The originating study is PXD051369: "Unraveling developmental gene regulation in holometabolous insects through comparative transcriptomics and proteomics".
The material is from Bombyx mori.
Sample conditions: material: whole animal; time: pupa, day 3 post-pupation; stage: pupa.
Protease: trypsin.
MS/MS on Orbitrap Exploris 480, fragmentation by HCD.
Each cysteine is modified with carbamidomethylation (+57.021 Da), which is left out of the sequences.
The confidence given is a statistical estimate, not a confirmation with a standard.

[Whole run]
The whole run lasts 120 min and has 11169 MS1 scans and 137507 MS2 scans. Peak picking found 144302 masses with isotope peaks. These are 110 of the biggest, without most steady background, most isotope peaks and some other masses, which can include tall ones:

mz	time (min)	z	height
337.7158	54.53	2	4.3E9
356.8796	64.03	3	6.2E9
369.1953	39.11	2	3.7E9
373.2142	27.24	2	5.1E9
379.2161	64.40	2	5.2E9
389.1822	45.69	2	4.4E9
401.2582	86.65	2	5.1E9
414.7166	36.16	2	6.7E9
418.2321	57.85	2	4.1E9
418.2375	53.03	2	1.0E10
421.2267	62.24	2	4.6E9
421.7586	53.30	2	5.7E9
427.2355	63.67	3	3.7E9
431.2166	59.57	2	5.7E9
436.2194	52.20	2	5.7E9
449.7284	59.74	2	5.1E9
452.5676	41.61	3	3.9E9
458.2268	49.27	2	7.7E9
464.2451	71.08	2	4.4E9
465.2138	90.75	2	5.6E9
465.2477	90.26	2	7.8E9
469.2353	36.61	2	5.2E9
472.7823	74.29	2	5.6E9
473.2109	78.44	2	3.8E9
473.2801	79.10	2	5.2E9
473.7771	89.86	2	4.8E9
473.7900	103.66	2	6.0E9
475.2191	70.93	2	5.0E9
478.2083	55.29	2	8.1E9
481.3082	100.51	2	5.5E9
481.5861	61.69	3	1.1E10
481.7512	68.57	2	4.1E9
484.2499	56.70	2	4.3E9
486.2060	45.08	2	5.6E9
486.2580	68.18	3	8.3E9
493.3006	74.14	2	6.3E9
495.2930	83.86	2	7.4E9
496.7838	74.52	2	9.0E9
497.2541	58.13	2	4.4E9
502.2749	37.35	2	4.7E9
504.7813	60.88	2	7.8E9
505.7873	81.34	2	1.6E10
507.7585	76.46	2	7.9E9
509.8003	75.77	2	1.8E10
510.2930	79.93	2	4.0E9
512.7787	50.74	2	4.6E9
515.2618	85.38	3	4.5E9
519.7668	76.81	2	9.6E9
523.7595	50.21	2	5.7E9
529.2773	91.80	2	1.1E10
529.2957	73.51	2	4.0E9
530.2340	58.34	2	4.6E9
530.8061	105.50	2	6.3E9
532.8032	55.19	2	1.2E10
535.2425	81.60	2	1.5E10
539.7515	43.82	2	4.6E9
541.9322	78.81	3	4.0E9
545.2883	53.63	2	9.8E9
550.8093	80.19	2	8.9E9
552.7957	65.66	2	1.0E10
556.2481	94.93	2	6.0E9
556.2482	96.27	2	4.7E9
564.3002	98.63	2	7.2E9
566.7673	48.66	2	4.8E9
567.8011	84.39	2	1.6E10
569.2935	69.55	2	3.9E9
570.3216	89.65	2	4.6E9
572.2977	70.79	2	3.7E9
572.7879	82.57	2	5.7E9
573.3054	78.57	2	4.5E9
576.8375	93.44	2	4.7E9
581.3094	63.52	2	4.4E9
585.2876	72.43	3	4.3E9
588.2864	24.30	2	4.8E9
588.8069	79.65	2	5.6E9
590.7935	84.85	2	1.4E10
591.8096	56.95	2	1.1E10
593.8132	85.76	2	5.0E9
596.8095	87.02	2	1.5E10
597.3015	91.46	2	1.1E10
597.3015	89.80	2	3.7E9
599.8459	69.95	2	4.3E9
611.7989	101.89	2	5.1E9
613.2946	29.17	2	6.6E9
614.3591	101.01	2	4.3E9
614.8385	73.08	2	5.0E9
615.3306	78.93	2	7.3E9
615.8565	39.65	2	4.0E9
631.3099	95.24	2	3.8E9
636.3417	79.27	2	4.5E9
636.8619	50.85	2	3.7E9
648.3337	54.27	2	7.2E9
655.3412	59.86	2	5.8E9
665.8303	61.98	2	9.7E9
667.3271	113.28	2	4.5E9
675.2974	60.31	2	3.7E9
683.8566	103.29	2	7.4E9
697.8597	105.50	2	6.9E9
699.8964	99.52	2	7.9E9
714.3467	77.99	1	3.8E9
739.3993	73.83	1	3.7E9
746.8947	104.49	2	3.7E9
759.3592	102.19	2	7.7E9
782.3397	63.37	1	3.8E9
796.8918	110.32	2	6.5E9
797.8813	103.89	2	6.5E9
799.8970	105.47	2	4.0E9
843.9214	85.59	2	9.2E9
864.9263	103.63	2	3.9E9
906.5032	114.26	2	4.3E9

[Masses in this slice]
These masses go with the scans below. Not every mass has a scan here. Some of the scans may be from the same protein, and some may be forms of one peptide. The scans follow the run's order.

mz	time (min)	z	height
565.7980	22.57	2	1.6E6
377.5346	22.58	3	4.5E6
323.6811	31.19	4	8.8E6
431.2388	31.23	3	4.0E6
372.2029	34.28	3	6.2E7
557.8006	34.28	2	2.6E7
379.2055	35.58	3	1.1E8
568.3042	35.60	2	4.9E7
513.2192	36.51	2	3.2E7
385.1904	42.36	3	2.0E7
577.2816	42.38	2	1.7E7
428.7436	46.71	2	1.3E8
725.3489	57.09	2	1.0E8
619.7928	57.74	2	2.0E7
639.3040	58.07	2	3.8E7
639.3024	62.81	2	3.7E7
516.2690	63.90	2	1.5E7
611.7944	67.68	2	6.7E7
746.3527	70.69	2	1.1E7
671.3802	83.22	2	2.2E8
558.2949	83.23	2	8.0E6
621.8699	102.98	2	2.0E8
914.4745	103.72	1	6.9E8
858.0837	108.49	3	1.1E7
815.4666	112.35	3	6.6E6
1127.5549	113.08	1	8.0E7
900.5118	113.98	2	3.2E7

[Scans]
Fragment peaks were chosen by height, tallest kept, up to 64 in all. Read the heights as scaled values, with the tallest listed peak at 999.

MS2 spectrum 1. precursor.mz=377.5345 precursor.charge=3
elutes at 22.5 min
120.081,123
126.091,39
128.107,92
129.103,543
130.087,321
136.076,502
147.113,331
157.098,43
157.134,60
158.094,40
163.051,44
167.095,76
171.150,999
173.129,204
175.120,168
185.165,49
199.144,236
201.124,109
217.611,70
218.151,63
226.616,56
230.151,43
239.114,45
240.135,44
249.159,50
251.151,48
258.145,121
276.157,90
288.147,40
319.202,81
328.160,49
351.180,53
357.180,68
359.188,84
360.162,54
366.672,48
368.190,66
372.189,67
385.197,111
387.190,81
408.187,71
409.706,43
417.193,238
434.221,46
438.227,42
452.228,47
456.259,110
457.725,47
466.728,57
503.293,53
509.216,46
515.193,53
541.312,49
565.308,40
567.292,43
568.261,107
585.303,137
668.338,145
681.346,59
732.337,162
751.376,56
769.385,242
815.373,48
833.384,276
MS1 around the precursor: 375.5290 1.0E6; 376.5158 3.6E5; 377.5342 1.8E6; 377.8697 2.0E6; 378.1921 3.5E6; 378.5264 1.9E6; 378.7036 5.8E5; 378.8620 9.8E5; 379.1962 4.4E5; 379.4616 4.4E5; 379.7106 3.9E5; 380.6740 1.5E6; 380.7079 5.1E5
Possible identities: {"VVVTM[Oxidation]EHTAK": "99%"}
Fragment assignments:
mz,ion
171.150,a2+
129.103,y1-H2O+
147.113,y1+
130.087,y1-NH3+
833.384,y7+
769.385,y7-CH4SO+
417.193,y7++
199.144,b2+
732.337,y6+
668.338,y6-CH4SO+
585.303,y5+
385.197,y7-CH4SO++
456.259,y4+
201.124,y2-NH3+
319.202,y3+
408.187,y7-H2O++
218.151,y2+
466.728,y8++
515.193,int TM[Oxidation]EH
815.373,y7-H2O+
366.672,y6++
457.725,y8-H2O++
239.114,int HT
567.292,y5-H2O+

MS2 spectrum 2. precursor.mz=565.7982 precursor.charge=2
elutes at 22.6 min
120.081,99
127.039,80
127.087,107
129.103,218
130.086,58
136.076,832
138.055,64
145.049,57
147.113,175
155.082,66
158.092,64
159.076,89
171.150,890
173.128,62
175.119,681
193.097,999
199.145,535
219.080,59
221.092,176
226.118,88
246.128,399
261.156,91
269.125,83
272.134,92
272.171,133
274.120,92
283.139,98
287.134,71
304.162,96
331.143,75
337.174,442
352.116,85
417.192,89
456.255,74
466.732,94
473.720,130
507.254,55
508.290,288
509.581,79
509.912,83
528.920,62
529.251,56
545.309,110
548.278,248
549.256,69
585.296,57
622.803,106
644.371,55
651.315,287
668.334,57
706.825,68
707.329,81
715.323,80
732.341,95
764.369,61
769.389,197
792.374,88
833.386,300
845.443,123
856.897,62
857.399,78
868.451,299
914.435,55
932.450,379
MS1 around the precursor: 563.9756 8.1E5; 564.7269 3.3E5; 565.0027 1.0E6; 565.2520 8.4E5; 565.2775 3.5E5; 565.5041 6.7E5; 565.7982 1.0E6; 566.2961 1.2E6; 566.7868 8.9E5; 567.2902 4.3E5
Same neutral mass as scan 1, in a different charge state and at about the same time. Shared peaks include scan 1's b2+, y1+, y4+, y5+, y6+, y7+, y7++ and y8++.
Possible identities: {"VVVTM[Oxidation]EHTAK": "99%"}
Fragment assignments:
mz,ion
171.150,a2+
199.145,b2+
932.450,y8+
833.386,y7+
868.451,y8-CH4SO+
129.103,y1-H2O+
769.389,y7-CH4SO+
147.113,y1+
732.341,y6+
466.732,y8++
417.192,y7++
456.255,y4+
130.086,y1-NH3+
668.334,y6-CH4SO+
585.296,y5+
914.435,y8-H2O+
507.254,y9-H2O++

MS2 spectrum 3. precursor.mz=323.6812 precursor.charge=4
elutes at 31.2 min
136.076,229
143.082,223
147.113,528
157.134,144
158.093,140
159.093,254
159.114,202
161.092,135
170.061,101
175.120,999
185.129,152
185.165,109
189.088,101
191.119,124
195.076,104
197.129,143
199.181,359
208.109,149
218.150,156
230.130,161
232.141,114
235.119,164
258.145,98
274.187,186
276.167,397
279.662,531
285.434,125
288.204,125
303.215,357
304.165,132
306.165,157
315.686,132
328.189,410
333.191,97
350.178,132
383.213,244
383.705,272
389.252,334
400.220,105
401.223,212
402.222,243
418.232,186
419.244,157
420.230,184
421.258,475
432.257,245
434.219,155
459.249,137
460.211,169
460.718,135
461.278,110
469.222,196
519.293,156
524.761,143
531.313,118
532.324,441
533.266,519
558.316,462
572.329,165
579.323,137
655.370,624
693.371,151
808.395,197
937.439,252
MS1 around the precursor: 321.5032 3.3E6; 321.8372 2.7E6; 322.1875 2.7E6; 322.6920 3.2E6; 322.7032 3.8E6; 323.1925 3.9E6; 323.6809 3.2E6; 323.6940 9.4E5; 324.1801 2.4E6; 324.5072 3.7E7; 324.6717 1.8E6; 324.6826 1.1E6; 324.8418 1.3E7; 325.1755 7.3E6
Possible identities: {"IIKEDNFEKR": "99%"}
Fragment assignments:
mz,ion
175.120,y1+
533.266,y8++
199.181,a2+
303.215,y2+
937.439,y7+
432.257,y3+
808.395,y6+
469.222,y7++
693.371,y5+
524.761,y8-NH3++
158.093,y1-NH3+
579.323,y4+

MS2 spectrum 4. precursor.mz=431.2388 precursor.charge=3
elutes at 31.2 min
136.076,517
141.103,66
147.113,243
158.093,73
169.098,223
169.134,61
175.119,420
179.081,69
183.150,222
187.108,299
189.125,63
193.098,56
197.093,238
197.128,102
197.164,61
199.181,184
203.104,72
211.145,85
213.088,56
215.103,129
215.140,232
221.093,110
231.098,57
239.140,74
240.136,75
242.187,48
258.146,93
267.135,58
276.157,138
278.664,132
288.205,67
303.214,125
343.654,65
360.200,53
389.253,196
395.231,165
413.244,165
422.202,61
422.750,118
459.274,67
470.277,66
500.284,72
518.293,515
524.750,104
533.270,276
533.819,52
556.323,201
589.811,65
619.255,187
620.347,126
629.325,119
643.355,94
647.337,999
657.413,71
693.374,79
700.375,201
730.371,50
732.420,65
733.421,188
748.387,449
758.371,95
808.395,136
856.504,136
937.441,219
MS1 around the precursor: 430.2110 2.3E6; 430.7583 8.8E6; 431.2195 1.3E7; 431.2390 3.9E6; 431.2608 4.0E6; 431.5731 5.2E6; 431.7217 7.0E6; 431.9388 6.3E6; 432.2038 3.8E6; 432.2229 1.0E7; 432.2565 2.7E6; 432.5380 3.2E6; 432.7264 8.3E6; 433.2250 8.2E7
Same neutral mass as scan 3, in a different charge state and at about the same time. Shared peaks include scan 3's y1+, y2+, y5+, y6+, y7+ and y8++.
Possible identities: {"IIKEDNFEKR": "99%"}
Fragment assignments:
mz,ion
175.119,y1+
533.270,y8++
937.441,y7+
199.181,a2+
808.395,y6+
303.214,y2+
524.750,y8-NH3++
693.374,y5+
158.093,y1-NH3+
589.811,y9++
169.134,b3-H2O++
Likely interfering peptide: YGSPVNAR [z=2] - b2+ 221.093, y3+ 360.200, y5+ 556.323, y6+ 643.355, y7+ 700.375

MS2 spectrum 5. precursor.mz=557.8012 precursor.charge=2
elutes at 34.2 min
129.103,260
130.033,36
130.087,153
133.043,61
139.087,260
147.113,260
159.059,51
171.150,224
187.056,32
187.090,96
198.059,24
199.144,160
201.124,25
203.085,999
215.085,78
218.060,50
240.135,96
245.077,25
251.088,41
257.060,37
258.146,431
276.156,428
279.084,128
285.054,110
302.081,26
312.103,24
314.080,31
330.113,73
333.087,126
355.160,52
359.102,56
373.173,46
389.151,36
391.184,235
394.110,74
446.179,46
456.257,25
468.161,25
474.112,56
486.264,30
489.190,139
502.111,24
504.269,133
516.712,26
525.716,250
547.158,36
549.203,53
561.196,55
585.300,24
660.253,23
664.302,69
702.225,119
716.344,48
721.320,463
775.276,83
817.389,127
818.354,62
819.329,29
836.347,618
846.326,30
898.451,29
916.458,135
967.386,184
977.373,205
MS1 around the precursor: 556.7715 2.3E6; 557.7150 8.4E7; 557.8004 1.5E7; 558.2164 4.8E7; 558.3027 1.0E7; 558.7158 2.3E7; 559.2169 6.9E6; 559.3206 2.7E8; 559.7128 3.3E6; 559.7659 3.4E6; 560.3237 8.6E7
Relative to scan 1, this peptide measures about 15.99 Da lighter. Recurring here: scan 1's b2+, y1+, y4+ and y5+. Shifted by that mass: scan 1's y6+ to 716.344, y7+ to 817.389.
Possible identities: {"VVVTMEHTAK": "99%"}
Fragment assignments:
mz,ion
129.103,y1-H2O+
147.113,y1+
171.150,a2+
199.144,b2+
130.087,y1-NH3+
916.458,y8+
817.389,y7+
716.344,y6+
898.451,y8-H2O+
201.124,y2-NH3+
456.257,y4+
585.300,y5+
Likely interfering peptide: M[Oxidation]MDGCLDEK [z=2] - y2+ 276.156, b2+ 279.084, y3+ 391.184, b3+ 394.110, y4+ 504.269, y5+ 664.302, y6+ 721.320, y7+ 836.347, y8+ 967.386

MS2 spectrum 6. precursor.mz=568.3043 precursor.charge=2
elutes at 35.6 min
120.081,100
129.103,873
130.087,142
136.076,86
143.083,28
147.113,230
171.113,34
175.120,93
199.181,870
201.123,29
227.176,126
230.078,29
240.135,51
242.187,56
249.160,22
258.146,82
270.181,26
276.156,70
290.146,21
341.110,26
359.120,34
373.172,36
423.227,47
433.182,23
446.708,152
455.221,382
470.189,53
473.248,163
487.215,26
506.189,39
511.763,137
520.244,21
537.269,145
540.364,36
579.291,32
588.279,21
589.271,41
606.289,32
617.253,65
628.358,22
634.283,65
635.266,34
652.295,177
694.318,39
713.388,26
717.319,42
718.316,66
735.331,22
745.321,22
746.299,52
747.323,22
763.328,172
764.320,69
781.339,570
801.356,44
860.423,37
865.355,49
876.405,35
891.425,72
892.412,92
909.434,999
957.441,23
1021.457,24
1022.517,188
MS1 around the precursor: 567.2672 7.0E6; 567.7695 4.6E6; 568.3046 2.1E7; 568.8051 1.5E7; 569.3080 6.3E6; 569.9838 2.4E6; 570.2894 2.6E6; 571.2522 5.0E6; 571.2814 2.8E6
Against scan 4, this peptide measures about 156.10 Da lighter. Moved by the same mass, divided by the ion's charge: that scan's y2+ to 147.113 (y1+ here), y5+ to 537.269 (y4+ here), y6+ to 652.295 (y5+ here), y7+ to 781.339 (y6+ here), y8++ to 455.221 (y7++ here).
Possible identities: {"IIKEDNFEK": "99%"}
Fragment assignments:
mz,ion
909.434,y7+
129.103,y1-H2O+
199.181,a2+
781.339,y6+
455.221,y7++
147.113,y1+
1022.517,y8+
652.295,y5+
763.328,y6-H2O+
446.708,y7-NH3++
537.269,y4+
130.087,y1-NH3+
511.763,y8++
227.176,b2+
120.081,imm F
892.412,y7-NH3+
258.146,y2-H2O+
891.425,y7-H2O+
276.156,y2+
634.283,y5-H2O+
242.187,int IK
423.227,y3+
506.189,int EDNF
373.172,int KED
635.266,y5-NH3+
359.120,int EDN
230.078,int DN
487.215,int KEDN
713.388,b6+
341.110,int EDN-H2O
520.244,y4-NH3+
Likely interfering peptide: LGVM[Oxidation]EDPSNR [z=2] - b2+ 171.113, y1+ 175.120, b3+ 270.181, y4+ 473.248, y5+ 588.279, y6+ 717.319

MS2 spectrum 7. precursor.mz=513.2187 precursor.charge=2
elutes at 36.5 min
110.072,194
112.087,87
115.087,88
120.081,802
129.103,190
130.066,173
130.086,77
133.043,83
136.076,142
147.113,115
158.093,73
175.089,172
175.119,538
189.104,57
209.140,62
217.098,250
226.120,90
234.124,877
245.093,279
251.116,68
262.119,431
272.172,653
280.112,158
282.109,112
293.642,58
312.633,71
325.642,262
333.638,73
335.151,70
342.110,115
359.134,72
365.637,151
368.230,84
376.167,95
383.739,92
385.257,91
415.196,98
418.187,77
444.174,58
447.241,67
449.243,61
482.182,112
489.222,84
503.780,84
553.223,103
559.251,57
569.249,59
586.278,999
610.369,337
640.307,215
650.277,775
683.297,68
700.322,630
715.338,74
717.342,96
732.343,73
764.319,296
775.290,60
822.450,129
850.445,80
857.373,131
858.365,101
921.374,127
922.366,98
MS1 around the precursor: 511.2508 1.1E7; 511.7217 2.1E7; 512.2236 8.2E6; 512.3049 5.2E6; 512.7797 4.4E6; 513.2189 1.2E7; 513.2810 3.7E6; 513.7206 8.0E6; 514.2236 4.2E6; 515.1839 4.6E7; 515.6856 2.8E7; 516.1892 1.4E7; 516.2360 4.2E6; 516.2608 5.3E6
Possible identities: {"NFNPAM[Oxidation]CR": "99%"}
Fragment assignments:
mz,ion
586.278,y5-CH4SO+
234.124,a2+
120.081,imm F
650.277,y5+
700.322,y6-CH4SO+
175.119,y1+
262.119,b2+
764.319,y6+
245.093,b2-NH3+
325.642,y5++
482.182,y3+
553.223,y4+
376.167,b3+
112.087,imm R-NH3
489.222,y4-CH4SO+
133.043,imm C(cam)
418.187,y3-CH4SO+
158.093,y1-NH3+
359.134,b3-NH3+
335.151,y2+
293.642,y5-CH4SO++

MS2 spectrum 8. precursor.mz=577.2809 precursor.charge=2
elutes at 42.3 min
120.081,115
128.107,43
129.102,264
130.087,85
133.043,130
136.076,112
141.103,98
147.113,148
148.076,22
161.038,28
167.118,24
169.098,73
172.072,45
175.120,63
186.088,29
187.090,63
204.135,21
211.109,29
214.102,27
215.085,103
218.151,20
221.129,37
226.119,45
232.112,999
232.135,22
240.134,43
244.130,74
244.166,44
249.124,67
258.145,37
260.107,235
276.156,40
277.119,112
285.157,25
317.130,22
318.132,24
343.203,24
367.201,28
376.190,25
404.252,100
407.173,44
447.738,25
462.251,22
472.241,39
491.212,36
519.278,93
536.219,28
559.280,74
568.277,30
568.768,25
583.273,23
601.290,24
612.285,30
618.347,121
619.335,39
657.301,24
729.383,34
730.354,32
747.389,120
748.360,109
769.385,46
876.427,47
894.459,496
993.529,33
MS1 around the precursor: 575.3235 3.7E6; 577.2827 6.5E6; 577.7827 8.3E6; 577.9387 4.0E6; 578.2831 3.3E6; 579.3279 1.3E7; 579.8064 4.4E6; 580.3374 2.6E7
Possible identities: {"CVFEVDKEK": "99%"}
Fragment assignments:
mz,ion
232.112,a2+
894.459,y7+
129.102,y1-H2O+
260.107,b2+
147.113,y1+
133.043,a1+
618.347,y5+
747.389,y6+
120.081,imm F
277.119,int FE
404.252,y3+
519.278,y4+
130.087,y1-NH3+
244.130,int DK
249.124,int FE-CO
407.173,b3+
276.156,y2+
472.241,int EVDK
258.145,y2-H2O+
491.212,int FEVD
729.383,y6-H2O+
993.529,y8+
568.277,precursor-H2O++
536.219,b4+
447.738,y7++
568.768,precursor-NH3++
376.190,int VFE

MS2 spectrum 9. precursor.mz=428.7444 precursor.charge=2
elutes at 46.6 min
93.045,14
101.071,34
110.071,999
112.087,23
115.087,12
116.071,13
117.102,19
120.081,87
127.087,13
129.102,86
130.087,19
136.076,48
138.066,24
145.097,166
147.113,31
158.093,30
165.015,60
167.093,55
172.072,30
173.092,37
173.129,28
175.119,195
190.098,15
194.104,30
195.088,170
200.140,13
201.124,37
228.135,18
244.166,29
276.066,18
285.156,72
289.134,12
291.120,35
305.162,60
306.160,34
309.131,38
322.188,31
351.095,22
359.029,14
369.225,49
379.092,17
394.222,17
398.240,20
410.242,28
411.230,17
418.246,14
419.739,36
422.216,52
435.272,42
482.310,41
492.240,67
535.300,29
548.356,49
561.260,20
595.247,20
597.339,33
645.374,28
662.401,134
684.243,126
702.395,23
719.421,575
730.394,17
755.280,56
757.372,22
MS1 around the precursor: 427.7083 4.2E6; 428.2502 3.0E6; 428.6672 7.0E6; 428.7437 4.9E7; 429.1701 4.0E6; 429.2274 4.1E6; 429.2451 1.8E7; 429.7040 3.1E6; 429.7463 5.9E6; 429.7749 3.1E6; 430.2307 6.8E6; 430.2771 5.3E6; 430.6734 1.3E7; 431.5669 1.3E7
Possible identities: {"HGNLIFR": "99%"}
Fragment assignments:
mz,ion
110.071,imm H
719.421,y6+
175.119,y1+
195.088,b2+
662.401,y5+
120.081,imm F
285.156,int GNL
305.162,y2-NH3+
167.093,a2+
422.216,b4+
548.356,y4+
435.272,y3+
309.131,b3+
419.739,precursor-H2O++
291.120,b3-H2O+
322.188,y2+
172.072,int GN
158.093,y1-NH3+
535.300,b5+
645.374,y5-NH3+
702.395,y6-NH3+
112.087,imm R-NH3
398.240,int GNLI
228.135,int NL
394.222,a4+
418.246,y3-NH3+
200.140,int NL-CO

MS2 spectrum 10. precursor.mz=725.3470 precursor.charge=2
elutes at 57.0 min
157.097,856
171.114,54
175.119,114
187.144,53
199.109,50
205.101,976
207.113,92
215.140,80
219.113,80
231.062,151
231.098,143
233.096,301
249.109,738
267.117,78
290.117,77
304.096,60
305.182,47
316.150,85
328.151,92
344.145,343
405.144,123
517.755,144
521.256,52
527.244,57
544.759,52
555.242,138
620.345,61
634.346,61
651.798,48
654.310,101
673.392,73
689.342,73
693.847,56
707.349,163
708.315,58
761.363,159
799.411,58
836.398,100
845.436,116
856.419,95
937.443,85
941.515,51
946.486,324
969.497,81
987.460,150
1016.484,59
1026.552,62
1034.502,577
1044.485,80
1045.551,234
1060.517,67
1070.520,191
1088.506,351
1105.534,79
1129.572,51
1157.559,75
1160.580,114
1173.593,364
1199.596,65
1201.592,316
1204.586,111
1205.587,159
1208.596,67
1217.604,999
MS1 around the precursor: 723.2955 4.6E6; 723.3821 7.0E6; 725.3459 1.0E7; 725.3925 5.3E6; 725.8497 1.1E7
Possible identities: {"TMGDVTRPETITE": "99%"}
Fragment assignments:
mz,ion
1217.604,y11+
205.101,a2+
249.109,y2+
1173.593,a11+
1088.506,b10+
946.486,y8+
1201.592,b11+
233.096,b2+
1045.551,y9+
761.363,b7+
987.460,b9+
231.098,y2-H2O+
405.144,b4+
845.436,y7+
1160.580,y10+
328.151,int PET
316.150,int DVT
215.140,int TI
290.117,b3+
689.342,y6+
1060.517,a10+
1199.596,y11-H2O+
304.096,int MGD
187.144,int TI-CO
544.759,b10++

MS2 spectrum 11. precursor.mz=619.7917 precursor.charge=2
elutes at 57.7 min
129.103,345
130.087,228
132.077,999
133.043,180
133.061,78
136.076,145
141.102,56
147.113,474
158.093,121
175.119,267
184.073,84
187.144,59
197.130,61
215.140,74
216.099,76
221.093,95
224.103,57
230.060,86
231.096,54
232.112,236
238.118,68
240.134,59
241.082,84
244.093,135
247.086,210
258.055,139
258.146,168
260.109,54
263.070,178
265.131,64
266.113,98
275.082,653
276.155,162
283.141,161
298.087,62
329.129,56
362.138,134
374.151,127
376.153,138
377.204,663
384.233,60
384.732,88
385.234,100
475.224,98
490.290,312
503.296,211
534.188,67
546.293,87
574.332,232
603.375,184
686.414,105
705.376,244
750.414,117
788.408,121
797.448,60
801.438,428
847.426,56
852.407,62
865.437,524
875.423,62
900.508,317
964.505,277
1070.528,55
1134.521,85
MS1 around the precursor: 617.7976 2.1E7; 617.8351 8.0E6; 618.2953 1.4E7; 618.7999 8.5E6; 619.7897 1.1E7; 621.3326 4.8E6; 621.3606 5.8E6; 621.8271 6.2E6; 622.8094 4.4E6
Possible identities: {"NCVDM[Oxidation]IITEK": "99%"}
Fragment assignments:
mz,ion
377.204,y3+
275.082,b2+
865.437,y7+
147.113,y1+
801.438,y7-CH4SO+
129.103,y1-H2O+
900.508,y8-CH4SO+
490.290,y4+
964.505,y8+
130.087,y1-NH3+
247.086,a2+
603.375,y5+
133.043,imm C(cam)
258.146,y2-H2O+
276.155,y2+
258.055,b2-NH3+
376.153,int DM[Oxidation]I
362.138,int VDM[Oxidation]
374.151,b3+
750.414,y6+
686.414,y6-CH4SO+
475.224,int VDM[Oxidation]I
847.426,y7-H2O+

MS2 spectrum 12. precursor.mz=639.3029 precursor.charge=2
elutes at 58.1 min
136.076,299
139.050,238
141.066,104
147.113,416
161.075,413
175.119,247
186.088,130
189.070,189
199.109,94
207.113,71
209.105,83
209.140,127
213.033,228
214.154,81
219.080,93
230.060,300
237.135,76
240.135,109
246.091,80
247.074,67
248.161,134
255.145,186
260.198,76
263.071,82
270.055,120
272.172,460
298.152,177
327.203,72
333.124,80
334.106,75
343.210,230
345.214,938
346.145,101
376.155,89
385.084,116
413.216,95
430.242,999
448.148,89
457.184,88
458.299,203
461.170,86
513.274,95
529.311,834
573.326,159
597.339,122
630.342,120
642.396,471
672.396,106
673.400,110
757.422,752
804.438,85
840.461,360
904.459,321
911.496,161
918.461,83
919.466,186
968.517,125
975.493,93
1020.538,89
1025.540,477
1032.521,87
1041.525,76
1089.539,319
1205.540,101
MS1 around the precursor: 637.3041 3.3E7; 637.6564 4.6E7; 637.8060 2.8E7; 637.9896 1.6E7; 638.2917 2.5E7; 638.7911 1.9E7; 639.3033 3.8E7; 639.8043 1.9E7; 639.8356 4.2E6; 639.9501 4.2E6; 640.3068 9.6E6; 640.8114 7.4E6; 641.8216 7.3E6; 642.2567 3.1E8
Possible identities: {"GMGGAM[Oxidation]DLVSAPR": "99%"}
Fragment assignments:
mz,ion
430.242,y4+
529.311,y5+
757.422,y7+
1025.540,y11-CH4SO+
642.396,y6+
272.172,y2+
161.075,a2+
840.461,y8-CH4SO+
904.459,y8+
1089.539,y11+
175.119,y1+
343.210,y3+
189.070,b2+
255.145,y2-NH3+
911.496,y9-CH4SO+
186.088,int GGA
968.517,y10-CH4SO+
413.216,y4-NH3+
219.080,int AM[Oxidation]
975.493,y9+
376.155,int M[Oxidation]DL
457.184,b6-CH4SO+
1032.521,y10+
263.071,int M[Oxidation]D
333.124,int GGAM[Oxidation]
246.091,b3+
334.106,int AM[Oxidation]D
Likely interfering peptide: ACQDMVDIPTK [z=2] - y1+ 147.113, y2+ 248.161, y3+ 345.214, y4+ 458.299, y5+ 573.326, y6+ 672.396, y8+ 918.461

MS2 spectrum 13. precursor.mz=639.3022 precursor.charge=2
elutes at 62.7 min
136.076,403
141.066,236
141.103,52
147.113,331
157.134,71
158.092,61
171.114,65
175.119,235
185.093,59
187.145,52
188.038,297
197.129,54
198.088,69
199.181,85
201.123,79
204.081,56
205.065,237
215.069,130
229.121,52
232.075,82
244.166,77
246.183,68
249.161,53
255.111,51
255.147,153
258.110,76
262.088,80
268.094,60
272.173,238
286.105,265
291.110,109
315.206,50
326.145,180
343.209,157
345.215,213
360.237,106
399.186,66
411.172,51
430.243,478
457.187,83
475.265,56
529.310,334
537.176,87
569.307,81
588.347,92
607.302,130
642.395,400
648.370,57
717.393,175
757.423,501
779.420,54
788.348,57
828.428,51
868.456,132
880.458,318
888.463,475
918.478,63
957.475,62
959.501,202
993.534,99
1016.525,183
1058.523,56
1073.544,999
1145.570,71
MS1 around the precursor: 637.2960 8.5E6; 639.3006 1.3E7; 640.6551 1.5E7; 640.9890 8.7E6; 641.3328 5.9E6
Same precursor as scan 12, but 5 min later. A modification may sit on another residue here, which would move the fragments between the two sites. Shared peaks include scan 12's y1+, y2+, y3+, y4+, y5+, y6+ and y7+.
Possible identities: {"GM[Oxidation]GGAMDLVSAPR": "99%"}
Fragment assignments:
mz,ion
1073.544,y11+
757.423,y7+
430.243,y4+
888.463,y8+
642.395,y6+
529.310,y5+
272.173,y2+
205.065,b2+
141.066,b2-CH4SO+
175.119,y1+
959.501,y9+
1016.525,y10+
326.145,b5-CH4SO+
343.209,y3+
255.147,y2-NH3+
607.302,precursor-CH4SO++
457.187,b6-CH4SO+
262.088,b3+
201.123,int DL-CO
198.088,b3-CH4SO+
158.092,y1-NH3+
229.121,int DL
255.111,b4-CH4SO+

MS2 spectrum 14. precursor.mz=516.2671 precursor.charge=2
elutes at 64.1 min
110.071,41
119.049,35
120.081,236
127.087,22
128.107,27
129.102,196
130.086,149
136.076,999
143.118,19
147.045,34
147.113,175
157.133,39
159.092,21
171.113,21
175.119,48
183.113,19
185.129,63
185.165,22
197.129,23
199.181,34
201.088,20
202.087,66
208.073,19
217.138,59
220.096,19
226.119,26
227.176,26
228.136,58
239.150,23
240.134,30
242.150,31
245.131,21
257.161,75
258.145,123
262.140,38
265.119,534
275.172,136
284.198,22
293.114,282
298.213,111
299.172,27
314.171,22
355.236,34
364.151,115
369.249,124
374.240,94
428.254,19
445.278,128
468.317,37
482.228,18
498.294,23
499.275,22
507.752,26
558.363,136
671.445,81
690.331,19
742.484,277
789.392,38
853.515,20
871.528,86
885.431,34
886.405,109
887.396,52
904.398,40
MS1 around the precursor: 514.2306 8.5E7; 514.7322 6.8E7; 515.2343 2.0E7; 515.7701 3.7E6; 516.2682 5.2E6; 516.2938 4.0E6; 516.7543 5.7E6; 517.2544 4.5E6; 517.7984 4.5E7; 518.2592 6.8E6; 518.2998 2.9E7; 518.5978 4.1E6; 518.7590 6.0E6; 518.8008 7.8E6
Possible identities: none found

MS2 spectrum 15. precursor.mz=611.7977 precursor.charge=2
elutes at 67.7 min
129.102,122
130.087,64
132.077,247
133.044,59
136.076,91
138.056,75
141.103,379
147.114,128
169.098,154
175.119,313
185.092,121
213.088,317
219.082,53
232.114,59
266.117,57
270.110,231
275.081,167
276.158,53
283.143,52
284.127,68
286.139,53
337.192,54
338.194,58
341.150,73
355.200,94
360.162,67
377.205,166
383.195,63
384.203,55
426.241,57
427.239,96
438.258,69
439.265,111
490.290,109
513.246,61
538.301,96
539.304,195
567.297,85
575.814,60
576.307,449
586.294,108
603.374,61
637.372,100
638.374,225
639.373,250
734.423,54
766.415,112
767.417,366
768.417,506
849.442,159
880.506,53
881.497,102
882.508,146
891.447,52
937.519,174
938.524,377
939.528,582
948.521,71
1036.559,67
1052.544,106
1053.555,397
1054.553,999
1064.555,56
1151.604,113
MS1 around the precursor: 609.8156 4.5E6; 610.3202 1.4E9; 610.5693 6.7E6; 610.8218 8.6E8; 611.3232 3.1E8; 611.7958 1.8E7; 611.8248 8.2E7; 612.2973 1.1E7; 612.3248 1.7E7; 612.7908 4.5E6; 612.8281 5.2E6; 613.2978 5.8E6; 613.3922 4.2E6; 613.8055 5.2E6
Compared with scan 11, the neutral mass is about 15.99 Da lighter. Recurring here: scan 11's b2+, y1+, y2+, y3+, y4+ and y5+. Moved by the same mass: scan 11's y6+ to 734.423, y7+ to 849.442, y8+ to 948.521.
Possible identities: {"NCVDMIITEK": "90%"}
Fragment assignments:
mz,ion
275.081,b2+
377.205,y3+
849.442,y7+
147.114,y1+
129.102,y1-H2O+
490.290,y4+
948.521,y8+
130.087,y1-NH3+
603.374,y5+
133.044,imm C(cam)
734.423,y6+
276.158,y2+
Likely interfering peptide: APDGLEVTYVR [z=2] - b2+ 169.098, y1+ 175.119, b3+ 284.127, b4+ 341.150, y4+ 538.301, y5+ 637.372, y6+ 766.415

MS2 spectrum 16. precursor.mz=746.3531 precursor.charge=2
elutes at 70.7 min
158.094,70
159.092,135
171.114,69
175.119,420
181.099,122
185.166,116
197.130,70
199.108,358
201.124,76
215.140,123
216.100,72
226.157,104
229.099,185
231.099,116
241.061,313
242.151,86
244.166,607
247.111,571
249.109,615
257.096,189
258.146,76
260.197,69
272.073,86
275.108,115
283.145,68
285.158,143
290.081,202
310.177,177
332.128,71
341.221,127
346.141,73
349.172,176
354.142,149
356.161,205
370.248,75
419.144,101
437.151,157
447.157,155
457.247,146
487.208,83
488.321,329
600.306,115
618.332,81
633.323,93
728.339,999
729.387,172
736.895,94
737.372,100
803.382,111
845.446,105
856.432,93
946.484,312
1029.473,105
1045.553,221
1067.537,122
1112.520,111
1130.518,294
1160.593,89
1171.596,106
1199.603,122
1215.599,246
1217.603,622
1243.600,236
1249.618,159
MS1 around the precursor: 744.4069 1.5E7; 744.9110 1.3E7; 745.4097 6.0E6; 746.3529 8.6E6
Compared with scan 10, this peptide measures about 42.01 Da heavier. Shared peaks include that scan's y2+, y7+, y8+, y9+, y10+ and y11+. Shifted by that mass: that scan's b2+ to 275.108, b3+ to 332.128, b4+ to 447.157, b7+ to 803.382, b9+ to 1029.473.
Possible identities: {"[Acetyl]-TMGDVTRPETITE": "80%"}
Fragment assignments:
mz,ion
1217.603,y11+
249.109,y2+
247.111,a2+
946.484,y8+
1130.518,b10+
1243.600,b11+
1045.553,y9+
257.096,b2-H2O+
447.157,b4+
1199.603,y11-H2O+
231.099,y2-H2O+
275.108,b2+
600.306,y11-H2O++
803.382,b7+
1112.520,b10-H2O+
1029.473,b9+
845.446,y7+
1160.593,y10+
332.128,b3+

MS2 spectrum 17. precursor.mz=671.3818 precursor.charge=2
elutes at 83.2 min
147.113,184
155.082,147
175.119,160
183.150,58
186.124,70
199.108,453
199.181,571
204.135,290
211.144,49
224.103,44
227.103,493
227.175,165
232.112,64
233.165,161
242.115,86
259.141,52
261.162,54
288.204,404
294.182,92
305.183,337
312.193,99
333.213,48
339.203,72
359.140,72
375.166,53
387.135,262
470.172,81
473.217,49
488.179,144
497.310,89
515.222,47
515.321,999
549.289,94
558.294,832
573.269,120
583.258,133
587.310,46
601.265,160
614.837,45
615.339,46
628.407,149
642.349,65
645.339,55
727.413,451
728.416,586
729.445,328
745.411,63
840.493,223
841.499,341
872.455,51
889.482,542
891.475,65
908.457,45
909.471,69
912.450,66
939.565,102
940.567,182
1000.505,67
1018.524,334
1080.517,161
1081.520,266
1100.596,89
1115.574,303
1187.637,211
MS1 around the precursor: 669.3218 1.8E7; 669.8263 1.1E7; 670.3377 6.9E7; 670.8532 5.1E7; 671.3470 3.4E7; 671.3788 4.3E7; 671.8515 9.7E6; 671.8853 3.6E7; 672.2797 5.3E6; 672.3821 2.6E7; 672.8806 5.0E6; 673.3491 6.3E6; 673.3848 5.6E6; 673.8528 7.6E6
Possible identities: {"ILPECTLPLTGK": "90%"}
Fragment assignments:
mz,ion
515.321,y5+
558.294,y10++
199.181,a2+
889.482,y8+
227.103,int PE
199.108,int PE-CO
305.183,y3+
1018.524,y9+
729.445,y7+
1115.574,y10+
204.135,y2+
387.135,int PEC
147.113,y1+
227.175,b2+
601.265,int PECTL
628.407,y6+
488.179,int PECT
312.193,int TLP
549.289,y10-H2O++
294.182,int TLP-H2O
497.310,y5-H2O+
186.124,y2-H2O+
1000.505,y9-H2O+
183.150,int LP-CO
872.455,y8-NH3+
211.144,int LP
615.339,y11++ isotope
614.837,y11++
Likely interfering peptide: GPSCVLPINDIR [z=2] - b2+ 155.082, y1+ 175.119, b3+ 242.115, y2+ 288.204, y6+ 727.413, y7+ 840.493, y8+ 939.565

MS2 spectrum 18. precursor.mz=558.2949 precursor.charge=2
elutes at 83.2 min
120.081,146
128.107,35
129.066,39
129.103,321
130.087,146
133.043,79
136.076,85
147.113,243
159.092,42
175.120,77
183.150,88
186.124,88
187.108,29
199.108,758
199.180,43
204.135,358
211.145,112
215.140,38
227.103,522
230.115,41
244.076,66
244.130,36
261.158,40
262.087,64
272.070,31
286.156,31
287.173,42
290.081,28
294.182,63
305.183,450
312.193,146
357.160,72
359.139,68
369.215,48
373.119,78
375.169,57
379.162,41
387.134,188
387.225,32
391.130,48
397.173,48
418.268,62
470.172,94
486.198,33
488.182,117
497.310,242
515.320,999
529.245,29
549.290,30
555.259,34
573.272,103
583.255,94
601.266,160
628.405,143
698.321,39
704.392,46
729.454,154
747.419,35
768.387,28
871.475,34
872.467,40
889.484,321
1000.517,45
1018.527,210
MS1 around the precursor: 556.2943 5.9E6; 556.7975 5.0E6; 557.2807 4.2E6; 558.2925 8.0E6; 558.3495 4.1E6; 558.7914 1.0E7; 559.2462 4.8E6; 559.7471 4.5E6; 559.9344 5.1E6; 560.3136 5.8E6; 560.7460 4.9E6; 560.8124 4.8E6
Compared with scan 17, the neutral mass is about 226.17 Da lighter. Recurring here: that scan's y1+, y2+, y3+, y5+, y6+, y7+, y8+ and y9+.
Possible identities: {"PECTLPLTGK": "99%"}
Fragment assignments:
mz,ion
515.320,y5+
199.108,a2+
227.103,b2+
305.183,y3+
204.135,y2+
129.103,y1-H2O+
889.484,y8+
147.113,y1+
497.310,y5-H2O+
1018.527,y9+
387.134,b3+
601.266,b5+
729.454,y7+
130.087,y1-NH3+
312.193,int TLP
628.405,y6+
488.182,b4+
211.145,int LP
573.272,a5+
583.255,b5-H2O+
470.172,b4-H2O+
183.150,int LP-CO
186.124,y2-H2O+
133.043,imm C(cam)
373.119,int ECT-H2O
357.160,int CTL-H2O
359.139,a3+
244.076,int CT-H2O
262.087,int CT
294.182,int TLP-H2O
418.268,y4+
375.169,int CTL
391.130,int ECT
369.215,int PLTG
1000.517,y9-H2O+
287.173,y3-H2O+
698.321,b6+
215.140,int TL
871.475,y8-H2O+
272.070,int EC-H2O
549.290,precursor-H2O++
187.108,y2-NH3+
290.081,int EC

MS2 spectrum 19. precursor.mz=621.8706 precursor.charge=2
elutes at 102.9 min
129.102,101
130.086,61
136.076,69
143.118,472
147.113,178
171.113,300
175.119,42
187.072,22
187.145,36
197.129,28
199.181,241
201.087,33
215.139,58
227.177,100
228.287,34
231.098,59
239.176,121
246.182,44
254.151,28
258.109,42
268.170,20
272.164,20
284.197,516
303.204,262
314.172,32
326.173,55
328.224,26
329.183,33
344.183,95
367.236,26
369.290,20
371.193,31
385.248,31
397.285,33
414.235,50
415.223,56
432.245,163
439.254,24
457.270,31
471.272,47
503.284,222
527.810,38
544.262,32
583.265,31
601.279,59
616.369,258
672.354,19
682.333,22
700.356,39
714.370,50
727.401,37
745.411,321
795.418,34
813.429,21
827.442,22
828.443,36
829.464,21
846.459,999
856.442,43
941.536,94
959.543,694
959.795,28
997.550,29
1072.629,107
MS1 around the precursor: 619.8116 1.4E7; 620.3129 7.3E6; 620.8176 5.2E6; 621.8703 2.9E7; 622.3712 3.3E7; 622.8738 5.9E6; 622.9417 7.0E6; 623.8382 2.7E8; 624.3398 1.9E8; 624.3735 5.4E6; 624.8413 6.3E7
Possible identities: {"GLILTELAEGVK": "99%"}
Fragment assignments:
mz,ion
846.459,y8+
959.543,y9+
284.197,b3+
143.118,a2+
745.411,y7+
171.113,b2+
303.204,y3+
616.369,y6+
199.181,int LI-CO
503.284,y5+
147.113,y1+
432.245,y4+
1072.629,y10+
129.102,y1-H2O+
227.177,int LI
344.183,int LTE
941.536,y9-H2O+
130.086,y1-NH3+
231.098,int TE
215.139,int LT
415.223,y4-NH3+
326.173,int LTE-H2O
414.235,y4-H2O+
471.272,y9-H2O++
246.182,y2+
258.109,int AEG
527.810,y10-H2O++
727.401,y7-H2O+
187.145,int LT-CO
828.443,y8-H2O+
397.285,b4+
201.087,int AE
314.172,int ELA
371.193,int LAEG
457.270,int ILTE
997.550,b10+
197.129,int LT-H2O
328.224,int ILT
187.072,int EG
369.290,a4+

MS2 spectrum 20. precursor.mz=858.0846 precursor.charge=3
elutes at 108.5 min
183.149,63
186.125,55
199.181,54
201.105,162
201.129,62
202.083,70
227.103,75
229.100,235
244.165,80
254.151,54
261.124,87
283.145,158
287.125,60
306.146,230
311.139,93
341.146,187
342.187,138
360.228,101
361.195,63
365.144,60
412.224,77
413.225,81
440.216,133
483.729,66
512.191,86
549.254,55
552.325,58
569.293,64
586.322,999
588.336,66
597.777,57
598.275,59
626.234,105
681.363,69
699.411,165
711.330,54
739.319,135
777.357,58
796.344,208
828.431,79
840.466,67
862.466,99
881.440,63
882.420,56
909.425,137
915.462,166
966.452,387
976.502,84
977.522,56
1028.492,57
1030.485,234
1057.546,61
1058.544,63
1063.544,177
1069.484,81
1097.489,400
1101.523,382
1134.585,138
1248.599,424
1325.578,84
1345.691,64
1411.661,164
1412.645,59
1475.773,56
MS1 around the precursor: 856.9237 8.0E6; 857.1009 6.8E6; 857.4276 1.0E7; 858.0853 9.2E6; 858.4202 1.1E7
Possible identities: {"DGMHANLGIGMPMLASNYIPENVK": "99%"}
Fragment assignments:
mz,ion
586.322,y5+
1097.489,b11+
966.452,b10+
229.100,int MP
796.344,b8+
341.146,int PEN
1063.544,y9+
699.411,y6+
201.105,int MP-CO
342.187,int PML
1134.585,y10+
909.425,b9+
739.319,b7+
440.216,int PENV
626.234,b6+
360.228,y3+
862.466,y7+
512.191,b5+
976.502,y8+
1325.578,b13+
413.225,int PMLA
227.103,int PE
202.083,int SN
483.729,b10++
569.293,y5-NH3+
1057.546,y20-H2O++
365.144,int SNY
598.275,b12++ isotope
597.777,b12++
1475.773,y13+
549.254,b11++
711.330,b14-NH3++
Likely interfering peptide: SAFYFADSFEYTIR [z=2] - b3+ 306.146, y5+ 681.363, y6+ 828.431, y7+ 915.462, y8+ 1030.485, y9+ 1101.523, y10+ 1248.599, y11+ 1411.661

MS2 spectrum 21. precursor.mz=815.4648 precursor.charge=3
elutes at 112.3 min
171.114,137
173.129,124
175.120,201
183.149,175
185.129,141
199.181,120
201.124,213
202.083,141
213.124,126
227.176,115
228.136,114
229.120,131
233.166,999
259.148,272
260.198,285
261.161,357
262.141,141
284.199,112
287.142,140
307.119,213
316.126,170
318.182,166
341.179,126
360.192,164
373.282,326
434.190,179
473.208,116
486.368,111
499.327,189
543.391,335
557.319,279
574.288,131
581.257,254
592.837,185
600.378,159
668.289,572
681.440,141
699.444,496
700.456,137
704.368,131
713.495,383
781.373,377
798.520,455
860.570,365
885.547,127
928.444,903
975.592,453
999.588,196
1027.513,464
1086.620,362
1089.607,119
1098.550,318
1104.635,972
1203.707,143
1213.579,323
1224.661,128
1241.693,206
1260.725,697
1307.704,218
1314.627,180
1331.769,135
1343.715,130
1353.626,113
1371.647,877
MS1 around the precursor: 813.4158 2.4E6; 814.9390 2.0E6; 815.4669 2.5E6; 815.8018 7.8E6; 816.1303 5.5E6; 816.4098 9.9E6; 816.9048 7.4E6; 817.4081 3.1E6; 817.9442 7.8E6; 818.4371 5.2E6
Possible identities: {"KVSALTVVSNNAGVEDFGLGILLK": "99%"}
Fragment assignments:
mz,ion
1104.635,y10+
1260.725,y12+
699.444,b7+
798.520,b8+
975.592,y9+
713.495,y7+
860.570,y8+
1086.620,y10-H2O+
543.391,y5+
373.282,y3+
260.198,y2+
557.319,b11++
201.124,int TV
1241.693,b13+
999.588,b10+
499.327,b5+
592.837,b12++
316.126,int SNN
600.378,b6+
1203.707,y11+
185.129,int AL
202.083,int SN
681.440,b7-H2O+
171.114,int GL
1331.769,y13+
229.120,int VE
1224.661,b13-NH3+
885.547,b9+
173.129,int TV-CO
199.181,int IL-CO
227.176,int IL
228.136,int AGV
284.199,int LGI
486.368,y4+
Likely interfering peptide: LFGTDAVFLSFGDDK [z=2] - b2+ 261.161, y2+ 262.141, b3+ 318.182, y4+ 434.190, y5+ 581.257, y6+ 668.289, b7+ 704.368, y7+ 781.373, y8+ 928.444, y9+ 1027.513, y10+ 1098.550, y11+ 1213.579, y12+ 1314.627, y13+ 1371.647

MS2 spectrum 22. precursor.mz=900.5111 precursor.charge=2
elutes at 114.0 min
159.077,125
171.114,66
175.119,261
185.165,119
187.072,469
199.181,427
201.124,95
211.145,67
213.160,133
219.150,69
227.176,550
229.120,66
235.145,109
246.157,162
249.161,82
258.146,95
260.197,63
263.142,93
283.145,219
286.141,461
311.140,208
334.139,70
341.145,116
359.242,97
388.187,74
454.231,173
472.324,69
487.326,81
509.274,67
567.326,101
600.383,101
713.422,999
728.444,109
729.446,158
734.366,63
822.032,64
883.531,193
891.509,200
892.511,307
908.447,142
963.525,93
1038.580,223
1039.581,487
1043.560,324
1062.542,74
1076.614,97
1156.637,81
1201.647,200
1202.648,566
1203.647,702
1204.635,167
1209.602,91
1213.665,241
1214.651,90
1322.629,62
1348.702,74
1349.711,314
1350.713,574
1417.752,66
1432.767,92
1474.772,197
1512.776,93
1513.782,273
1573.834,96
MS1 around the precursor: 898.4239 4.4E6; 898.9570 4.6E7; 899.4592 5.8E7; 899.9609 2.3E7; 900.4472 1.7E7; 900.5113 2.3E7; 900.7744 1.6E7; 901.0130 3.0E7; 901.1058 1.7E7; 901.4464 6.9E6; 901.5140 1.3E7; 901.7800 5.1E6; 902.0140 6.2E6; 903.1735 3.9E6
Possible identities: {"LLVGGFGLCGIPENLIK": "99%"}
Fragment assignments:
mz,ion
713.422,y6+
227.176,b2+
199.181,a2+
1043.560,y9+
1213.665,y11+
891.509,precursor-H2O++
1474.772,y14+
883.531,y8+
454.231,int IPEN
341.145,int PEN
1573.834,y15+
1156.637,y10+
487.326,y4+
1417.752,y13+
260.197,y2+
Likely interfering peptide: GEVYFYFYQQLLAR [z=2] - y1+ 175.119, b2+ 187.072, y2+ 246.157, b3+ 286.141, y3+ 359.242, y4+ 472.324, y5+ 600.383, y6+ 728.444, y8+ 1038.580, y9+ 1201.647, y10+ 1348.702

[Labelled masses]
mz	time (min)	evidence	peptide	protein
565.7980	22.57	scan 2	VVVTM[Oxidation]EHTAK	Succinyl-CoA:3-ketoacid-coenzyme A transferase (A0A8R2C940)
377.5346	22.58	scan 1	VVVTM[Oxidation]EHTAK	Succinyl-CoA:3-ketoacid-coenzyme A transferase (A0A8R2C940)
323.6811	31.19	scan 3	IIKEDNFEKR	Succinyl-CoA:3-ketoacid-coenzyme A transferase (A0A8R2C940)
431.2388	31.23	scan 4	IIKEDNFEKR	Succinyl-CoA:3-ketoacid-coenzyme A transferase (A0A8R2C940)
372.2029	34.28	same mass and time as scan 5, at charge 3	VVVTMEHTAK	Succinyl-CoA:3-ketoacid-coenzyme A transferase (A0A8R2C940)
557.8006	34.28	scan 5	VVVTMEHTAK	Succinyl-CoA:3-ketoacid-coenzyme A transferase (A0A8R2C940)
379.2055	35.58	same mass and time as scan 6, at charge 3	IIKEDNFEK	Succinyl-CoA:3-ketoacid-coenzyme A transferase (A0A8R2C940)
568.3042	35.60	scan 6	IIKEDNFEK	Succinyl-CoA:3-ketoacid-coenzyme A transferase (A0A8R2C940)
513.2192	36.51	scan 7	NFNPAM[Oxidation]CR	Succinyl-CoA:3-ketoacid-coenzyme A transferase (A0A8R2C940)
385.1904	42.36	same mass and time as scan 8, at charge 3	CVFEVDKEK	Succinyl-CoA:3-ketoacid-coenzyme A transferase (A0A8R2C940)
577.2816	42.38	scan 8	CVFEVDKEK	Succinyl-CoA:3-ketoacid-coenzyme A transferase (A0A8R2C940)
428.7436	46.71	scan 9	HGNLIFR	Succinyl-CoA:3-ketoacid-coenzyme A transferase (A0A8R2C940)
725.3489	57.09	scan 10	TMGDVTRPETITE	Succinyl-CoA:3-ketoacid-coenzyme A transferase (A0A8R2C940)
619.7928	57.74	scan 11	NCVDM[Oxidation]IITEK	Succinyl-CoA:3-ketoacid-coenzyme A transferase (A0A8R2C940)
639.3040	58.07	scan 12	GMGGAM[Oxidation]DLVSAPR	Succinyl-CoA:3-ketoacid-coenzyme A transferase (A0A8R2C940)
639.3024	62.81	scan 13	GM[Oxidation]GGAMDLVSAPR	Succinyl-CoA:3-ketoacid-coenzyme A transferase (A0A8R2C940)
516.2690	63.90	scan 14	unassigned	-
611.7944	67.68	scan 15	NCVDMIITEK	Succinyl-CoA:3-ketoacid-coenzyme A transferase (A0A8R2C940)
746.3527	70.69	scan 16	[Acetyl]-TMGDVTRPETITE (uncertain)	Succinyl-CoA:3-ketoacid-coenzyme A transferase (A0A8R2C940), if the peptide is right
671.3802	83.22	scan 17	ILPECTLPLTGK	Succinyl-CoA:3-ketoacid-coenzyme A transferase (A0A8R2C940)
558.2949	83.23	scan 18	PECTLPLTGK	Succinyl-CoA:3-ketoacid-coenzyme A transferase (A0A8R2C940)
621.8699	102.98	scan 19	GLILTELAEGVK	Succinyl-CoA:3-ketoacid-coenzyme A transferase (A0A8R2C940)
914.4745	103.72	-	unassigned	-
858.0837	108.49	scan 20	DGMHANLGIGMPMLASNYIPENVK	Succinyl-CoA:3-ketoacid-coenzyme A transferase (A0A8R2C940)
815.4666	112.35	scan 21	KVSALTVVSNNAGVEDFGLGILLK	Succinyl-CoA:3-ketoacid-coenzyme A transferase (A0A8R2C940)
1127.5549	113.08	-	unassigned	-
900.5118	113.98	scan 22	LLVGGFGLCGIPENLIK	Succinyl-CoA:3-ketoacid-coenzyme A transferase (A0A8R2C940)

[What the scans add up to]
- Scans 1, 2, 3, 4, 5, 6, 7, 8, 9, 10, 11, 12, 13, 15, 17, 18, 19, 20, 21 and 22: 15 peptides of Succinyl-CoA:3-ketoacid-coenzyme A transferase (A0A8R2C940). These scans cover residues 55-71, 77-100, 214-220, 225-232, 263-272, 305-328, 412-424, 427-436, 442-484 and 504-516 of its 516 residues. Scan 16 may belong here too.